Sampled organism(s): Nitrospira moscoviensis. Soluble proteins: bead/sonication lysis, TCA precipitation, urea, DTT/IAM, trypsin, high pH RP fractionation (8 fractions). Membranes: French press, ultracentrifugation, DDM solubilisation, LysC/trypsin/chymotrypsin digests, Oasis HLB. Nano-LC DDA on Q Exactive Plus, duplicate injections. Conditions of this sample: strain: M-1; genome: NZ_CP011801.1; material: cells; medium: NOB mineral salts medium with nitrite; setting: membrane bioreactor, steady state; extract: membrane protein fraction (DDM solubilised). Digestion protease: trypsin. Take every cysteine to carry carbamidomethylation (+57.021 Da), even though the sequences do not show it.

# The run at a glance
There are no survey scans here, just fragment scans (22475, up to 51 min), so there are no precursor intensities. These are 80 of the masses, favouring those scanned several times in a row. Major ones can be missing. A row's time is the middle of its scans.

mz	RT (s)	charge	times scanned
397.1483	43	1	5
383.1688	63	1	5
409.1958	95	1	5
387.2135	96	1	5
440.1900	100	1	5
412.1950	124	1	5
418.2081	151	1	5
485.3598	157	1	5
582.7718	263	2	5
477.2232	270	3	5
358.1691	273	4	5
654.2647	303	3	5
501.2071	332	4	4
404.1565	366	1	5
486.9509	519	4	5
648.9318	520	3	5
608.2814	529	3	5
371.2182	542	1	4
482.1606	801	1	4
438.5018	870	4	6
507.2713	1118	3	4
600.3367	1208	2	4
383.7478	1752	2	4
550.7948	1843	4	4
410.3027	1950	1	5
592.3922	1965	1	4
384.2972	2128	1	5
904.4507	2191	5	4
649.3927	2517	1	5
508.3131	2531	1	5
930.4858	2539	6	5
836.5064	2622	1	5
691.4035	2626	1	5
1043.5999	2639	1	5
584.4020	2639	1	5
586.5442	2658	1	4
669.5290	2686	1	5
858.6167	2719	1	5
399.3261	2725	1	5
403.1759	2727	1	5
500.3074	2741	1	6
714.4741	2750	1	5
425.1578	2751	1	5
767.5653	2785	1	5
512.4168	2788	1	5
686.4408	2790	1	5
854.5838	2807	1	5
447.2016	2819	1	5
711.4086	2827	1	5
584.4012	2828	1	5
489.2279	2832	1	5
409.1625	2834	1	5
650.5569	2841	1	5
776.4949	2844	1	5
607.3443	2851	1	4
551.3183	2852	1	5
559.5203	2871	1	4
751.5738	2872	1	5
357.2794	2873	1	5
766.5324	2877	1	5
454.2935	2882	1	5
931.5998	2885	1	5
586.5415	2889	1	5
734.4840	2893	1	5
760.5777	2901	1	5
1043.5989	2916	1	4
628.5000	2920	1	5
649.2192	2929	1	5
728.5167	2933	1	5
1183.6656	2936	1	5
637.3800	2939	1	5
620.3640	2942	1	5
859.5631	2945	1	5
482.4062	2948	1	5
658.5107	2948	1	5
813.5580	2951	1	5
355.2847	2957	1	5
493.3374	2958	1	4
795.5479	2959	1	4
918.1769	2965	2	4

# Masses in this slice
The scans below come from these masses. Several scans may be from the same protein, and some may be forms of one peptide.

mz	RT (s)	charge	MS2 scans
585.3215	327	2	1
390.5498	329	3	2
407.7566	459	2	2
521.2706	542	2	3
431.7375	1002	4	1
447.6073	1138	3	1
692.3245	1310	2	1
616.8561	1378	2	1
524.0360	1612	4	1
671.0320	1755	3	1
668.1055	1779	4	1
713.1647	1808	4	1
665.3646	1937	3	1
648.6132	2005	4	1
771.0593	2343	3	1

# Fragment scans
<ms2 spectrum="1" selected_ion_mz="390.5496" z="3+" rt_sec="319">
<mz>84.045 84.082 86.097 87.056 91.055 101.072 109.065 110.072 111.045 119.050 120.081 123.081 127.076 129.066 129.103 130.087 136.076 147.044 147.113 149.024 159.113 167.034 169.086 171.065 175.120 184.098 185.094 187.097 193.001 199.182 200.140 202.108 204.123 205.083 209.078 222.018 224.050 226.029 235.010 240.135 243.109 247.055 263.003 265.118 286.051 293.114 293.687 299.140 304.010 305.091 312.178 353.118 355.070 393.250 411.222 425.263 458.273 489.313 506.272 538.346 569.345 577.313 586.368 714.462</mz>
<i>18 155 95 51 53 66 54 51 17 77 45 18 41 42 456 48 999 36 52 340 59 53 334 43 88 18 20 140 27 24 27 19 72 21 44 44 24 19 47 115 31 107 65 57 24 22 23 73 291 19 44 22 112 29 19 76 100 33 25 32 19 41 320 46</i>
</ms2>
What it could be:
#1 YYEKPSVRK: firm
Protein: Small ribosomal subunit protein bS21 (rpsU, A0A0K2GJ41)
Matched peaks: 84.045 = immonium E-H2O | 84.082 = immonium K-NH3 | 129.103 = y(1)-H2O+ | 130.087 = y(1)-NH3+ | 136.076 = immonium Y | 147.113 = y(1)+ | 293.687 = y(5)++ | 299.140 = a(2)+ | 489.313 = y(4)+ | 569.345 = y(5)-NH3+ | 586.368 = y(5)+ | 714.462 = y(6)+

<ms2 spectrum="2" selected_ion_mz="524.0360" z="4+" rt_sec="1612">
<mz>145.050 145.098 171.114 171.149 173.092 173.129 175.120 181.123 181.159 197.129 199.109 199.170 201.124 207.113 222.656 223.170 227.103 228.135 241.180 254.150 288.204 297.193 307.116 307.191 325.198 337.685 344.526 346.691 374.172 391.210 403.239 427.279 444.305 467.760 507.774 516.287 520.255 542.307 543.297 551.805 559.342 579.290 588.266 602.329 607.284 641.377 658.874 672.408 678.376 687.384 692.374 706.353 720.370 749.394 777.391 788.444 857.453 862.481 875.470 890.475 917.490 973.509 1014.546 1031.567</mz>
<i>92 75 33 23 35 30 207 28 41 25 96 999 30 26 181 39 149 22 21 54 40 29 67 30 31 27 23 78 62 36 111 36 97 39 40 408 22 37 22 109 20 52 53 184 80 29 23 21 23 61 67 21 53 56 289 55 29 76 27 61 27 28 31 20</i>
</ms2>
What it could be:
#1 AYRESLGLTAPEFVDLRR: firm
Protein: Band 7 domain-containing protein (NITMOv2_1147, A0A0K2G9F0)
Matched peaks: 145.098 = TA-CO internal | 171.114 = LG internal | 173.092 = TA internal | 173.129 = SL-CO internal | 175.120 = y(1)+ | 199.109 = PE-CO internal | 201.124 = SL internal | 207.113 = a(2)+ | 222.656 = y(3)++ | 227.103 = PE internal | 344.526 = y(8)+++ | 374.172 = PEF internal | 391.210 = b(3)+ | 403.239 = y(6)++ | 427.279 = y(3)-NH3+ | 444.305 = y(3)+ | 467.760 = y(7)++ | 507.774 = y(8)-NH3++ | 516.287 = y(8)++ | 520.255 = b(4)+ | 542.307 = y(4)-NH3+ | 543.297 = y(9)-NH3++ | 551.805 = y(9)++ | 579.290 = a(5)+ | 588.266 = PEFVD internal | 602.329 = y(10)++ | 607.284 = b(5)+ | 641.377 = y(5)-NH3+ | 658.874 = y(11)++ | 678.376 = y(12)-H2O++ | 687.384 = y(12)++ | 692.374 = a(6)+ | 720.370 = b(6)+ | 749.394 = a(7)+ | 777.391 = b(7)+ | 788.444 = y(6)-NH3+ | 862.481 = a(8)+ | 890.475 = b(8)+ | 917.490 = y(7)-NH3+ | 973.509 = b(9)-H2O+ | 1014.546 = y(8)-NH3+ | 1031.567 = y(8)+

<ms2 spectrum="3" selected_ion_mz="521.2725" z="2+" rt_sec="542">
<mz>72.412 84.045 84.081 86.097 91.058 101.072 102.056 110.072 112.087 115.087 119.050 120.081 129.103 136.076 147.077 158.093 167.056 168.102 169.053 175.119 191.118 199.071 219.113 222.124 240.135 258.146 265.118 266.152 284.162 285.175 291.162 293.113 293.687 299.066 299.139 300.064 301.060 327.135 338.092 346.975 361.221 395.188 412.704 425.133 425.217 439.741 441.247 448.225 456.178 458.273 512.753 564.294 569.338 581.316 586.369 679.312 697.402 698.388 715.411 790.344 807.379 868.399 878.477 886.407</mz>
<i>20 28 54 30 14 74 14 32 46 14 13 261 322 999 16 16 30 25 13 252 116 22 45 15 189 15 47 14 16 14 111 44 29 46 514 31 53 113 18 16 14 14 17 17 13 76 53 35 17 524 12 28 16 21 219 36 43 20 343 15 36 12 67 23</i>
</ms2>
Against scan 1, the neutral mass is about 128.10 Da lighter. Moved by the same mass: that scan's y(4)+ to 361.221 (y(3)+ here), y(5)+ to 458.273 (y(4)+ here), y(6)+ to 586.369 (y(5)+ here).
What it could be:
#1 YYEKPSVR: firm
Protein: Small ribosomal subunit protein bS21 (rpsU, A0A0K2GJ41)
Matched peaks: 84.045 = immonium E-H2O | 84.081 = immonium K-NH3 | 102.056 = immonium E | 112.087 = immonium R-NH3 | 136.076 = immonium Y | 158.093 = y(1)-NH3+ | 175.119 = y(1)+ | 240.135 = EK-H2O internal | 258.146 = EK internal | 265.118 = YE-CO internal | 266.152 = PSV-H2O internal | 284.162 = PSV internal | 285.175 = y(5)-NH3++ | 293.113 = YE internal | 293.687 = y(5)++ | 299.139 = a(2)+ | 327.135 = b(2)+ | 361.221 = y(3)+ | 439.741 = y(7)++ | 441.247 = y(4)-NH3+ | 456.178 = b(3)+ | 458.273 = y(4)+ | 569.338 = y(5)-NH3+ | 586.369 = y(5)+ | 697.402 = y(6)-H2O+ | 698.388 = y(6)-NH3+ | 715.411 = y(6)+ | 878.477 = y(7)+

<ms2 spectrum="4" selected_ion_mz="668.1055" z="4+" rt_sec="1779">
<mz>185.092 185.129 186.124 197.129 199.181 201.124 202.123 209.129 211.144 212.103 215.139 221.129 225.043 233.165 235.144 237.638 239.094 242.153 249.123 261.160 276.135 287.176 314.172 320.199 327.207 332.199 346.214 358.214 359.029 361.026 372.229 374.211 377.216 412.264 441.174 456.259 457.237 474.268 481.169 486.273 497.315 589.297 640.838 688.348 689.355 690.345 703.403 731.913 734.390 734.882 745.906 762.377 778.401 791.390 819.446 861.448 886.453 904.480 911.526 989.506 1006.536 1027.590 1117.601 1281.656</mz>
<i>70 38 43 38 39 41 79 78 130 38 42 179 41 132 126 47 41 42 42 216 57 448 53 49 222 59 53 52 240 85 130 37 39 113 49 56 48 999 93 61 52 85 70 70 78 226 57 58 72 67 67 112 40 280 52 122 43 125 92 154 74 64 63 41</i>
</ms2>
What it could be:
#1 TFVREEVQKYPLFQLTTDPTTR: firm
Protein: Band 7 domain-containing protein (NITMOv2_1147, A0A0K2G9F0)
Matched peaks: 197.129 = LT-H2O internal | 211.144 = PL internal | 215.139 = LT internal | 221.129 = a(2)+ | 233.165 = LF-CO internal | 237.638 = y(4)++ | 249.123 = b(2)+ | 261.160 = LF internal | 276.135 = FQ internal | 320.199 = a(3)+ | 358.214 = PLF internal | 374.211 = YPL internal | 377.216 = y(3)+ | 456.259 = y(4)-H2O+ | 457.237 = y(4)-NH3+ | 474.268 = y(4)+ | 486.273 = PLFQ internal | 589.297 = y(5)+ | 640.838 = b(10)++ | 689.355 = b(11)++ | 690.345 = y(6)+ | 734.390 = a(6)+ | 745.906 = b(12)++ | 762.377 = b(6)+ | 791.390 = y(7)+ | 819.446 = b(13)++ | 861.448 = b(7)+ | 886.453 = y(8)-H2O+ | 904.480 = y(8)+ | 989.506 = b(8)+ | 1117.601 = b(9)+

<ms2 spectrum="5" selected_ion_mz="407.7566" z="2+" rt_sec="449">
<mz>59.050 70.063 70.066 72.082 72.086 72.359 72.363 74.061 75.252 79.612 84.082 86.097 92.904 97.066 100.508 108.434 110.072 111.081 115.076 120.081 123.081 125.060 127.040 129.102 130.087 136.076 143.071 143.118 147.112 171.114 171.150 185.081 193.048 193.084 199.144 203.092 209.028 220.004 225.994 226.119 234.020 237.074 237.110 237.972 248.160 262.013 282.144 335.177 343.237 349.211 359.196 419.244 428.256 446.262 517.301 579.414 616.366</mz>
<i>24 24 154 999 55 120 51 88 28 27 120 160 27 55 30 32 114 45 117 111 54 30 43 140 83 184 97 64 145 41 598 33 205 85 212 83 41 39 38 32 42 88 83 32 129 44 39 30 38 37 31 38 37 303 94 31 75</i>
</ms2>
What it could be:
#1 VVVAPTTK: firm
Protein: Band 7 domain-containing protein (NITMOv2_1147, A0A0K2G9F0)
Matched peaks: 70.066 = immonium P | 72.082 = immonium V | 74.061 = immonium T | 84.082 = immonium K-NH3 | 129.102 = y(1)-H2O+ | 130.087 = y(1)-NH3+ | 143.118 = VA-CO internal | 147.112 = y(1)+ | 171.114 = VA internal | 171.150 = a(2)+ | 199.144 = b(2)+ | 248.160 = y(2)+ | 349.211 = y(3)+ | 428.256 = y(4)-H2O+ | 446.262 = y(4)+ | 517.301 = y(5)+ | 616.366 = y(6)+

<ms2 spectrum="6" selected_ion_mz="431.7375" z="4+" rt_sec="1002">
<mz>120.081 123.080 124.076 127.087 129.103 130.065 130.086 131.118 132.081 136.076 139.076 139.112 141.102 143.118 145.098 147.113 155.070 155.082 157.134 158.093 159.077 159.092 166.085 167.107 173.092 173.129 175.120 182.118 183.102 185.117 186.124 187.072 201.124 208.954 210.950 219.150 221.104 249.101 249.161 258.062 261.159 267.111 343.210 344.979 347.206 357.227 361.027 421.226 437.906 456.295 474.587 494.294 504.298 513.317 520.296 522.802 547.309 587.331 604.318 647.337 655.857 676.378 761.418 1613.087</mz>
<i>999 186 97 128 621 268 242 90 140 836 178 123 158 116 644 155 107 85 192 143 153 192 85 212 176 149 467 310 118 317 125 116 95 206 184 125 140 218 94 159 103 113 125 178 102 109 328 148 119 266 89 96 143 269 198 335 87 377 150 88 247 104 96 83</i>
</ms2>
What it could be:
#1 TALQHEGPISVRYPR: good
Protein: 1-deoxy-D-xylulose-5-phosphate synthase (dxs, A0A0K2G973)
Matched peaks: 136.076 = immonium Y | 145.098 = a(2)+ | 155.082 = b(2)-H2O+ | 158.093 = y(1)-NH3+ | 173.092 = b(2)+ | 175.120 = y(1)+ | 343.210 = SVR internal | 456.295 = ISVR internal | 494.294 = y(8)++ | 522.802 = y(9)++ | 587.331 = y(10)++ | 647.337 = y(11)-NH3++ | 655.857 = y(11)++

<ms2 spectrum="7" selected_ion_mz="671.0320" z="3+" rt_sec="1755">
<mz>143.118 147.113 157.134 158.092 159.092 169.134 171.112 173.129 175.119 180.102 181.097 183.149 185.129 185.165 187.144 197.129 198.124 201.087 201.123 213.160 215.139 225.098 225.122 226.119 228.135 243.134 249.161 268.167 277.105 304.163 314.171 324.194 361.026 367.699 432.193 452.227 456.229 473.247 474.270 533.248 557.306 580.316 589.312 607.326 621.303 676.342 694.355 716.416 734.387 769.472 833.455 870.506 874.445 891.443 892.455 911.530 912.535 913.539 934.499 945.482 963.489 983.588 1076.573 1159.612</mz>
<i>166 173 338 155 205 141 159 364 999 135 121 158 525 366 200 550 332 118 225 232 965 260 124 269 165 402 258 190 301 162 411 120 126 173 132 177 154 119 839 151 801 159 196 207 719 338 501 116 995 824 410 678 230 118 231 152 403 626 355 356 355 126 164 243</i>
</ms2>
What it could be:
#1 EIVQHSPTALTVIM[+15.9949]GLER picked at isotope +1: firm
Protein: Band 7 domain-containing protein (NITMOv2_1147, A0A0K2G9F0)
Matched peaks: 143.118 = GL-CO internal | 157.134 = AL-CO internal | 158.092 = y(1)-NH3+ | 171.112 = GL internal | 173.129 = TV-CO internal | 175.119 = y(1)+ | 185.129 = AL internal | 185.165 = IV-CO internal | 201.123 = TV internal | 213.160 = IV internal | 215.139 = a(2)+ | 225.098 = HS internal | 225.122 = b(2)-H2O+ | 228.135 = VQ internal | 243.134 = b(2)+ | 304.163 = y(2)+ | 324.194 = b(3)-H2O+ | 367.699 = y(6)++ | 452.227 = VQHS internal | 473.247 = b(9)-H2O++ | 474.270 = y(4)+ | 557.306 = y(5)-CH4SO+ | 580.316 = b(11)-H2O++ | 589.312 = b(11)++ | 607.326 = b(5)+ | 621.303 = y(5)+ | 676.342 = b(6)-H2O+ | 694.355 = b(6)+ | 734.387 = y(6)+ | 833.455 = y(7)+ | 870.506 = y(8)-CH4SO+ | 874.445 = b(8)-H2O+ | 892.455 = b(8)+ | 934.499 = y(8)+ | 945.482 = b(9)-H2O+ | 963.489 = b(9)+ | 983.588 = y(9)-CH4SO+ | 1076.573 = b(10)+ | 1159.612 = b(11)-H2O+

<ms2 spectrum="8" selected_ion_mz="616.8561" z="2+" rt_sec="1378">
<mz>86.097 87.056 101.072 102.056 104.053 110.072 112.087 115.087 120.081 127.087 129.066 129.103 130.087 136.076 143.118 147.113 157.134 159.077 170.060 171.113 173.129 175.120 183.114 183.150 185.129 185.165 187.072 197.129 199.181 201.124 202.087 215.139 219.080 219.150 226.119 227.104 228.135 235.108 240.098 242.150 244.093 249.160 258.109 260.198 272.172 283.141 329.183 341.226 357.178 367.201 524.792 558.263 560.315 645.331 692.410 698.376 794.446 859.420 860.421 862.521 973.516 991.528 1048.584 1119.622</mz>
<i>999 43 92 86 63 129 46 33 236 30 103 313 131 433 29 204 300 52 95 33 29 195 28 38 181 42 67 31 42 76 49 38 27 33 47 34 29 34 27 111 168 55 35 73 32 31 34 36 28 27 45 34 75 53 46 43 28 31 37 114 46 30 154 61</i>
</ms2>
What it could be:
#1 LAGEGLFRELK: firm
Protein: Small ribosomal subunit protein bS21 (rpsU, A0A0K2GJ41)
Matched peaks: 86.097 = immonium L/I | 101.072 = AG-CO internal | 102.056 = immonium E | 112.087 = immonium R-NH3 | 120.081 = immonium F | 129.066 = AG internal | 129.103 = y(1)-H2O+ | 130.087 = y(1)-NH3+ | 143.118 = GL-CO internal | 147.113 = y(1)+ | 157.134 = a(2)+ | 159.077 = GE-CO internal | 171.113 = GL internal | 185.129 = b(2)+ | 187.072 = GE internal | 240.098 = AGE-H2O internal | 242.150 = b(3)+ | 244.093 = GEG internal | 258.109 = AGE internal | 260.198 = y(2)+ | 357.178 = GEGL internal | 524.792 = y(9)++ | 560.315 = y(10)++ | 692.410 = y(5)+ | 862.521 = y(7)+ | 973.516 = b(9)+ | 1048.584 = y(9)+ | 1119.622 = y(10)+

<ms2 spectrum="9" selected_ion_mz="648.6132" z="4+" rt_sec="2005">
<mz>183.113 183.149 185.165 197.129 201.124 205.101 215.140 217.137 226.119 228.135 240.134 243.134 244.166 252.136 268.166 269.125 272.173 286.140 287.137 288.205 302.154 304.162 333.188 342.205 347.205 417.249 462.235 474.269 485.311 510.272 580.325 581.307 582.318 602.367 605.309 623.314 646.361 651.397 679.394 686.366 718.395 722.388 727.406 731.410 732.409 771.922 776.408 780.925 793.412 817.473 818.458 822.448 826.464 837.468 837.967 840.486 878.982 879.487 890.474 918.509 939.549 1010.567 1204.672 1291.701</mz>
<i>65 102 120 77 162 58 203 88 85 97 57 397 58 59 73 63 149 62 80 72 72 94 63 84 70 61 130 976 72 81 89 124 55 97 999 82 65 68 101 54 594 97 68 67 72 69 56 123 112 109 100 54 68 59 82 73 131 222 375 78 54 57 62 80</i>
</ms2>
What it could be:
#1 IEVQKEIVQHSPTALTVIMGLER: firm
Protein: Band 7 domain-containing protein (NITMOv2_1147, A0A0K2G9F0)
Matched peaks: 183.113 = TV-H2O internal | 201.124 = TV internal | 215.140 = a(2)+ | 228.135 = VQ internal | 243.134 = b(2)+ | 286.140 = SPT internal | 287.137 = y(2)-NH3+ | 302.154 = IMG internal | 304.162 = y(2)+ | 342.205 = b(3)+ | 417.249 = y(3)+ | 474.269 = y(4)+ | 605.309 = y(5)+ | 646.361 = b(11)++ | 686.366 = b(12)-NH3++ | 718.395 = y(6)+ | 727.406 = b(6)+ | 771.922 = b(14)-H2O++ | 780.925 = b(14)++ | 837.468 = b(15)++ | 837.967 = b(15)++ isotope | 840.486 = b(7)+ | 878.982 = b(16)-H2O++ | 879.487 = b(16)-NH3++ | 918.509 = y(8)+ | 939.549 = b(8)+ | 1204.672 = b(10)+ | 1291.701 = b(11)+

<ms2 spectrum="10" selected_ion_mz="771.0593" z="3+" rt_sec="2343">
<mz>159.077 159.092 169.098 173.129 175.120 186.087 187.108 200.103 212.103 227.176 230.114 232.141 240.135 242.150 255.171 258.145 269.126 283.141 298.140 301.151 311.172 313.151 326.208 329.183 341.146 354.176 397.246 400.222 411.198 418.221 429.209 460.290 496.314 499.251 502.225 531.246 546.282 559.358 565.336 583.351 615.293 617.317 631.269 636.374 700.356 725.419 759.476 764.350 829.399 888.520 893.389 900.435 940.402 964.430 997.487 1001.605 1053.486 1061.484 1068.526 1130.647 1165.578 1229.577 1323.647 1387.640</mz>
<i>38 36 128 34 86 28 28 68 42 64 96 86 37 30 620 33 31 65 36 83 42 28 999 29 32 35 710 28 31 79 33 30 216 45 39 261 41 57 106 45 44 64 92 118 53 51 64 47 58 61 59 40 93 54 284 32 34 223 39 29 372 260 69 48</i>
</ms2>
What it could be:
#1 RTEDEPPDLQELESIVTALR: good
Protein: Malto-oligosyltrehalose synthase (NITMOv2_3876, A0A0K2GH20)
Matched peaks: 175.120 = y(1)+ | 460.290 = y(4)+ | 502.225 = b(4)+ | 559.358 = y(5)+ | 631.269 = b(5)+ | 759.476 = y(7)+ | 888.520 = y(8)+ | 940.402 = b(8)+ | 1001.605 = y(9)+ | 1053.486 = b(9)+ | 1130.647 = y(10)+

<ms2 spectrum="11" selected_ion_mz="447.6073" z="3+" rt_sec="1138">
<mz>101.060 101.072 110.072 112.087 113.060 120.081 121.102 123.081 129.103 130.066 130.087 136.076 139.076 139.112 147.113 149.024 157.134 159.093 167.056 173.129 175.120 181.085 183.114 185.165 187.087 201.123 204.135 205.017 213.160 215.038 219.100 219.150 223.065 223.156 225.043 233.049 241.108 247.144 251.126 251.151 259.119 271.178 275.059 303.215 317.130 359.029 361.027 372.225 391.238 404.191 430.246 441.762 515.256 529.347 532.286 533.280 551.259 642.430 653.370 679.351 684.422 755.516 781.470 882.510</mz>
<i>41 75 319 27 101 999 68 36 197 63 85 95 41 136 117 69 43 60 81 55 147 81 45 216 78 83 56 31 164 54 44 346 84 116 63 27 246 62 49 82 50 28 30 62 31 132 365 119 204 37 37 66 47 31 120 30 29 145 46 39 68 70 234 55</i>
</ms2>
What it could be:
#1 FVIVTPGVRPAGK: firm
Protein: Orotidine 5'-phosphate decarboxylase (pyrF, A0A0K2GJ42)
Matched peaks: 112.087 = immonium R-NH3 | 120.081 = immonium F | 129.103 = y(1)-H2O+ | 130.087 = y(1)-NH3+ | 147.113 = y(1)+ | 204.135 = y(2)+ | 219.150 = a(2)+ | 247.144 = b(2)+ | 372.225 = y(4)+ | 391.238 = y(8)++ | 441.762 = y(9)++ | 684.422 = y(7)+ | 781.470 = y(8)+ | 882.510 = y(9)+

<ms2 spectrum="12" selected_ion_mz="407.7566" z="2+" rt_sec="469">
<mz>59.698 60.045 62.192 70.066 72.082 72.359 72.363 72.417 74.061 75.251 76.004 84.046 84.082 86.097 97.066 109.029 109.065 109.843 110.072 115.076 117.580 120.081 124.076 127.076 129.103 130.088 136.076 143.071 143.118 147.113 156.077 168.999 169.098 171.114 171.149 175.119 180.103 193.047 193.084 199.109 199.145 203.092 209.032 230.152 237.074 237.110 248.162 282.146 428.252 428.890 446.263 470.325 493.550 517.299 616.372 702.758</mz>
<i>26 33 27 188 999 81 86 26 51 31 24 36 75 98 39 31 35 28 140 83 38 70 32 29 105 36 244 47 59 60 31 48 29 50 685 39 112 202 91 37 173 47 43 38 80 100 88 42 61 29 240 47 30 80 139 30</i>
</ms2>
Same precursor as scan 5 and at about the same time. The peaks in common include scan 5's b(2)+, y(1)+, y(2)+, y(4)+, y(5)+ and y(6)+.
What it could be:
#1 VVVAPTTK: firm
Protein: Band 7 domain-containing protein (NITMOv2_1147, A0A0K2G9F0)
Matched peaks: 70.066 = immonium P | 72.082 = immonium V | 74.061 = immonium T | 84.082 = immonium K-NH3 | 129.103 = y(1)-H2O+ | 130.088 = y(1)-NH3+ | 143.118 = VA-CO internal | 147.113 = y(1)+ | 169.098 = AP internal | 171.114 = VA internal | 171.149 = a(2)+ | 199.109 = PT internal | 199.145 = b(2)+ | 230.152 = y(2)-H2O+ | 248.162 = y(2)+ | 428.252 = y(4)-H2O+ | 446.263 = y(4)+ | 517.299 = y(5)+ | 616.372 = y(6)+

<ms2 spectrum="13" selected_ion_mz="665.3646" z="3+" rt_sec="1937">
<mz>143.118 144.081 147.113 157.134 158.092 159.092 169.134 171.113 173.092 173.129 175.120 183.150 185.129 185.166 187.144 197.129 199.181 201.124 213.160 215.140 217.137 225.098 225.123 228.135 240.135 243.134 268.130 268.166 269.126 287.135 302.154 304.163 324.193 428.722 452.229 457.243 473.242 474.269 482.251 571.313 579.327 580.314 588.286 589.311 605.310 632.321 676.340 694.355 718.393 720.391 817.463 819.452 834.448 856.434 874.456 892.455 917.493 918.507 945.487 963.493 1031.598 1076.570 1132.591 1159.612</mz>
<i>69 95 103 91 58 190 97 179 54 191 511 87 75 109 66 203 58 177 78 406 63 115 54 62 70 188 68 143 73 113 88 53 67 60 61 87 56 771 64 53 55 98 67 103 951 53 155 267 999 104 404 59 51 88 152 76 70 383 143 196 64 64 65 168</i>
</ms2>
Relative to scan 9, the neutral mass is about 597.35 Da lighter. The peaks in common include scan 9's y(2)+, y(4)+, y(5)+, y(6)+ and y(8)+. Moved by the same mass, divided by the ion's charge: scan 9's b(7)+ to 243.134 (b(2)+ here), b(11)+ to 694.355 (b(6)+ here), b(14)++ to 482.251 (b(9)++ here).
What it could be:
#1 EIVQHSPTALTVIMGLER: firm
Protein: Band 7 domain-containing protein (NITMOv2_1147, A0A0K2G9F0)
Matched peaks: 143.118 = GL-CO internal | 157.134 = AL-CO internal | 158.092 = y(1)-NH3+ | 171.113 = GL internal | 173.092 = TA internal | 173.129 = TV-CO internal | 175.120 = y(1)+ | 185.129 = AL internal | 185.166 = IV-CO internal | 201.124 = TV internal | 213.160 = IV internal | 215.140 = a(2)+ | 225.098 = HS internal | 225.123 = b(2)-H2O+ | 228.135 = VQ internal | 243.134 = b(2)+ | 287.135 = y(2)-NH3+ | 302.154 = IMG internal | 304.163 = y(2)+ | 324.193 = b(3)-H2O+ | 452.229 = VQHS internal | 457.243 = y(4)-NH3+ | 473.242 = b(9)-H2O++ | 474.269 = y(4)+ | 482.251 = b(9)++ | 580.314 = b(11)-H2O++ | 588.286 = y(5)-NH3+ | 589.311 = b(11)++ | 605.310 = y(5)+ | 676.340 = b(6)-H2O+ | 694.355 = b(6)+ | 718.393 = y(6)+ | 817.463 = y(7)+ | 892.455 = b(8)+ | 918.507 = y(8)+ | 945.487 = b(9)-H2O+ | 963.493 = b(9)+ | 1031.598 = y(9)+ | 1076.570 = b(10)+ | 1159.612 = b(11)-H2O+

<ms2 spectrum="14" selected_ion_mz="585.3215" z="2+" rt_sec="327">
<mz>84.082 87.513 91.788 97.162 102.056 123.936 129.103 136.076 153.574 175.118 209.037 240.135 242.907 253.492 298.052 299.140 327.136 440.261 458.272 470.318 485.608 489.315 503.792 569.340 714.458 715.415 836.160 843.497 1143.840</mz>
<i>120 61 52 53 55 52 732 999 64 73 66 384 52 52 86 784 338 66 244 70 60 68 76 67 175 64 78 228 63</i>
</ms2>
Relative to scan 3, this peptide measures about 128.10 Da heavier. Shared peaks include scan 3's b(2)+. Moved by the same mass, divided by the ion's charge: scan 3's y(3)+ to 489.315 (y(4)+ here), y(5)+ to 714.458 (y(6)+ here), y(6)+ to 843.497 (y(7)+ here), y(7)++ to 503.792 (y(8)++ here).
What it could be:
#1 YYEKPSVRK: firm
Protein: Small ribosomal subunit protein bS21 (rpsU, A0A0K2GJ41)
Matched peaks: 84.082 = immonium K-NH3 | 102.056 = immonium E | 129.103 = y(1)-H2O+ | 136.076 = immonium Y | 299.140 = a(2)+ | 327.136 = b(2)+ | 440.261 = PSVR internal | 489.315 = y(4)+ | 503.792 = y(8)++ | 569.340 = y(5)-NH3+ | 714.458 = y(6)+ | 843.497 = y(7)+

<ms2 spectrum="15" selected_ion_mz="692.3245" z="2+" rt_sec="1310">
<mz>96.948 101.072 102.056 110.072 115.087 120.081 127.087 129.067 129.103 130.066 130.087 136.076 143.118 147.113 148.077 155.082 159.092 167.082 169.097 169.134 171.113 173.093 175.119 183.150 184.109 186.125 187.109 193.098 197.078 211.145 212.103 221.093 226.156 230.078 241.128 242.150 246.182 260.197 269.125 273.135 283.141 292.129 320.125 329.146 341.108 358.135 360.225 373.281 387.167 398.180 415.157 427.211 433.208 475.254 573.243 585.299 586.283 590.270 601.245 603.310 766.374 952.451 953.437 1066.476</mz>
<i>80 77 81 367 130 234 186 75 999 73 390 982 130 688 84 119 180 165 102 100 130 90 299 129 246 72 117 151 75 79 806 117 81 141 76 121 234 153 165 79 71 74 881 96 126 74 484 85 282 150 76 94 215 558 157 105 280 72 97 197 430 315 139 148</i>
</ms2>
What it could be:
#1 YGPNWYQN[+0.9840]NVK: good
#2 YGPNWYQNN[+0.9840]VK: speculative
Protein: Band 7 domain-containing protein (NITMOv2_1147, A0A0K2G9F0)
Matched peaks, taking the likeliest candidate: 101.072 = immonium Q | 129.103 = y(1)-H2O+ | 130.087 = y(1)-NH3+ | 136.076 = immonium Y | 147.113 = y(1)+ | 159.092 = immonium W | 193.098 = a(2)+ | 221.093 = b(2)+ | 246.182 = y(2)+ | 269.125 = GPN internal | 329.146 = N[+0.9840]NV internal | 358.135 = QN[+0.9840]N internal | 360.225 = y(3)+ | 398.180 = PNW internal | 415.157 = b(4)-NH3+ | 475.254 = y(4)+ | 586.283 = y(5)-NH3+ | 601.245 = b(5)-NH3+ | 603.310 = y(5)+ | 766.374 = y(6)+ | 952.451 = y(7)+

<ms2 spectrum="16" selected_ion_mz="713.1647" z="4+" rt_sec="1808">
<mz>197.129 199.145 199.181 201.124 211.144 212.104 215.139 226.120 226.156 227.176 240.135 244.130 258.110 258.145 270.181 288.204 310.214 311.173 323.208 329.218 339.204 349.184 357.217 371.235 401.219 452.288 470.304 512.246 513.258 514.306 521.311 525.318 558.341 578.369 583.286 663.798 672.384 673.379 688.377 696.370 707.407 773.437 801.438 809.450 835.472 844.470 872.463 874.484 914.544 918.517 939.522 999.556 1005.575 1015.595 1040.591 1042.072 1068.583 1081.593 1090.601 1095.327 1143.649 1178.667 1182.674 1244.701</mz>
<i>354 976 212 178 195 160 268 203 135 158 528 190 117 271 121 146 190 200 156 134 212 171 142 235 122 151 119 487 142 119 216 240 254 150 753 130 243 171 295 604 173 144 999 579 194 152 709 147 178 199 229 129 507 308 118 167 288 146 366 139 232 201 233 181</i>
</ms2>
What it could be:
#1 VVVGSILPPKGVVEQTTQTIIQEQRK picked at isotope +2: good
Protein: Band 7 domain-containing protein (NITMOv2_1147, A0A0K2G9F0)
Matched peaks: 199.145 = b(2)+ | 226.120 = VGS-H2O internal | 240.135 = GSI-H2O internal | 244.130 = VGS internal | 258.145 = GSI internal | 323.208 = PPK internal | 339.204 = y(8)+++ | 357.217 = VGSI internal | 578.369 = PPKGVV internal | 673.379 = y(11)++ | 688.377 = y(5)+ | 914.544 = y(7)+ | 1015.595 = y(8)+ | 1090.601 = y(19)++ | 1143.649 = y(9)+ | 1244.701 = y(10)+

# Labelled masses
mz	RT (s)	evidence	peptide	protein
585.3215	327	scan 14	YYEKPSVRK	rpsU
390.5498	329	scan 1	YYEKPSVRK	rpsU
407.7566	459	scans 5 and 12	VVVAPTTK	Band 7 domain-containing protein (A0A0K2G9F0)
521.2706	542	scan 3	YYEKPSVR	rpsU
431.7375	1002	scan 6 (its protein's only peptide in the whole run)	TALQHEGPISVRYPR	dxs (rests on one peptide)
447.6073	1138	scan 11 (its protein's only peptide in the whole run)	FVIVTPGVRPAGK	pyrF (rests on one peptide)
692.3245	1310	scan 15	YGPNWYQN[+0.9840]NVK (site uncertain)	Band 7 domain-containing protein (A0A0K2G9F0)
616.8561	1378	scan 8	LAGEGLFRELK	rpsU
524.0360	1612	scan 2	AYRESLGLTAPEFVDLRR	Band 7 domain-containing protein (A0A0K2G9F0)
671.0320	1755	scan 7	EIVQHSPTALTVIM[+15.9949]GLER picked at isotope +1	Band 7 domain-containing protein (A0A0K2G9F0)
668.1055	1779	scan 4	TFVREEVQKYPLFQLTTDPTTR	Band 7 domain-containing protein (A0A0K2G9F0)
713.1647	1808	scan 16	VVVGSILPPKGVVEQTTQTIIQEQRK picked at isotope +2	Band 7 domain-containing protein (A0A0K2G9F0)
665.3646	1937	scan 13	EIVQHSPTALTVIMGLER	Band 7 domain-containing protein (A0A0K2G9F0)
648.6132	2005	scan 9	IEVQKEIVQHSPTALTVIMGLER	Band 7 domain-containing protein (A0A0K2G9F0)
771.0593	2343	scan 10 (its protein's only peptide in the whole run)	RTEDEPPDLQELESIVTALR	Malto-oligosyltrehalose synthase (A0A0K2GH20) (rests on one peptide)

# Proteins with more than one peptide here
- Scans 1, 3, 8 and 14: 3 peptides of Small ribosomal subunit protein bS21 (rpsU, A0A0K2GJ41). These scans cover residues 21-31 and 35-43 of its 64 residues.
- Scans 2, 4, 5, 7, 9, 12, 13, 15 and 16: 7 peptides of Band 7 domain-containing protein (NITMOv2_1147, A0A0K2G9F0). These scans cover residues 57-64, 111-121, 126-147, 175-200 and 226-266 of its 278 residues.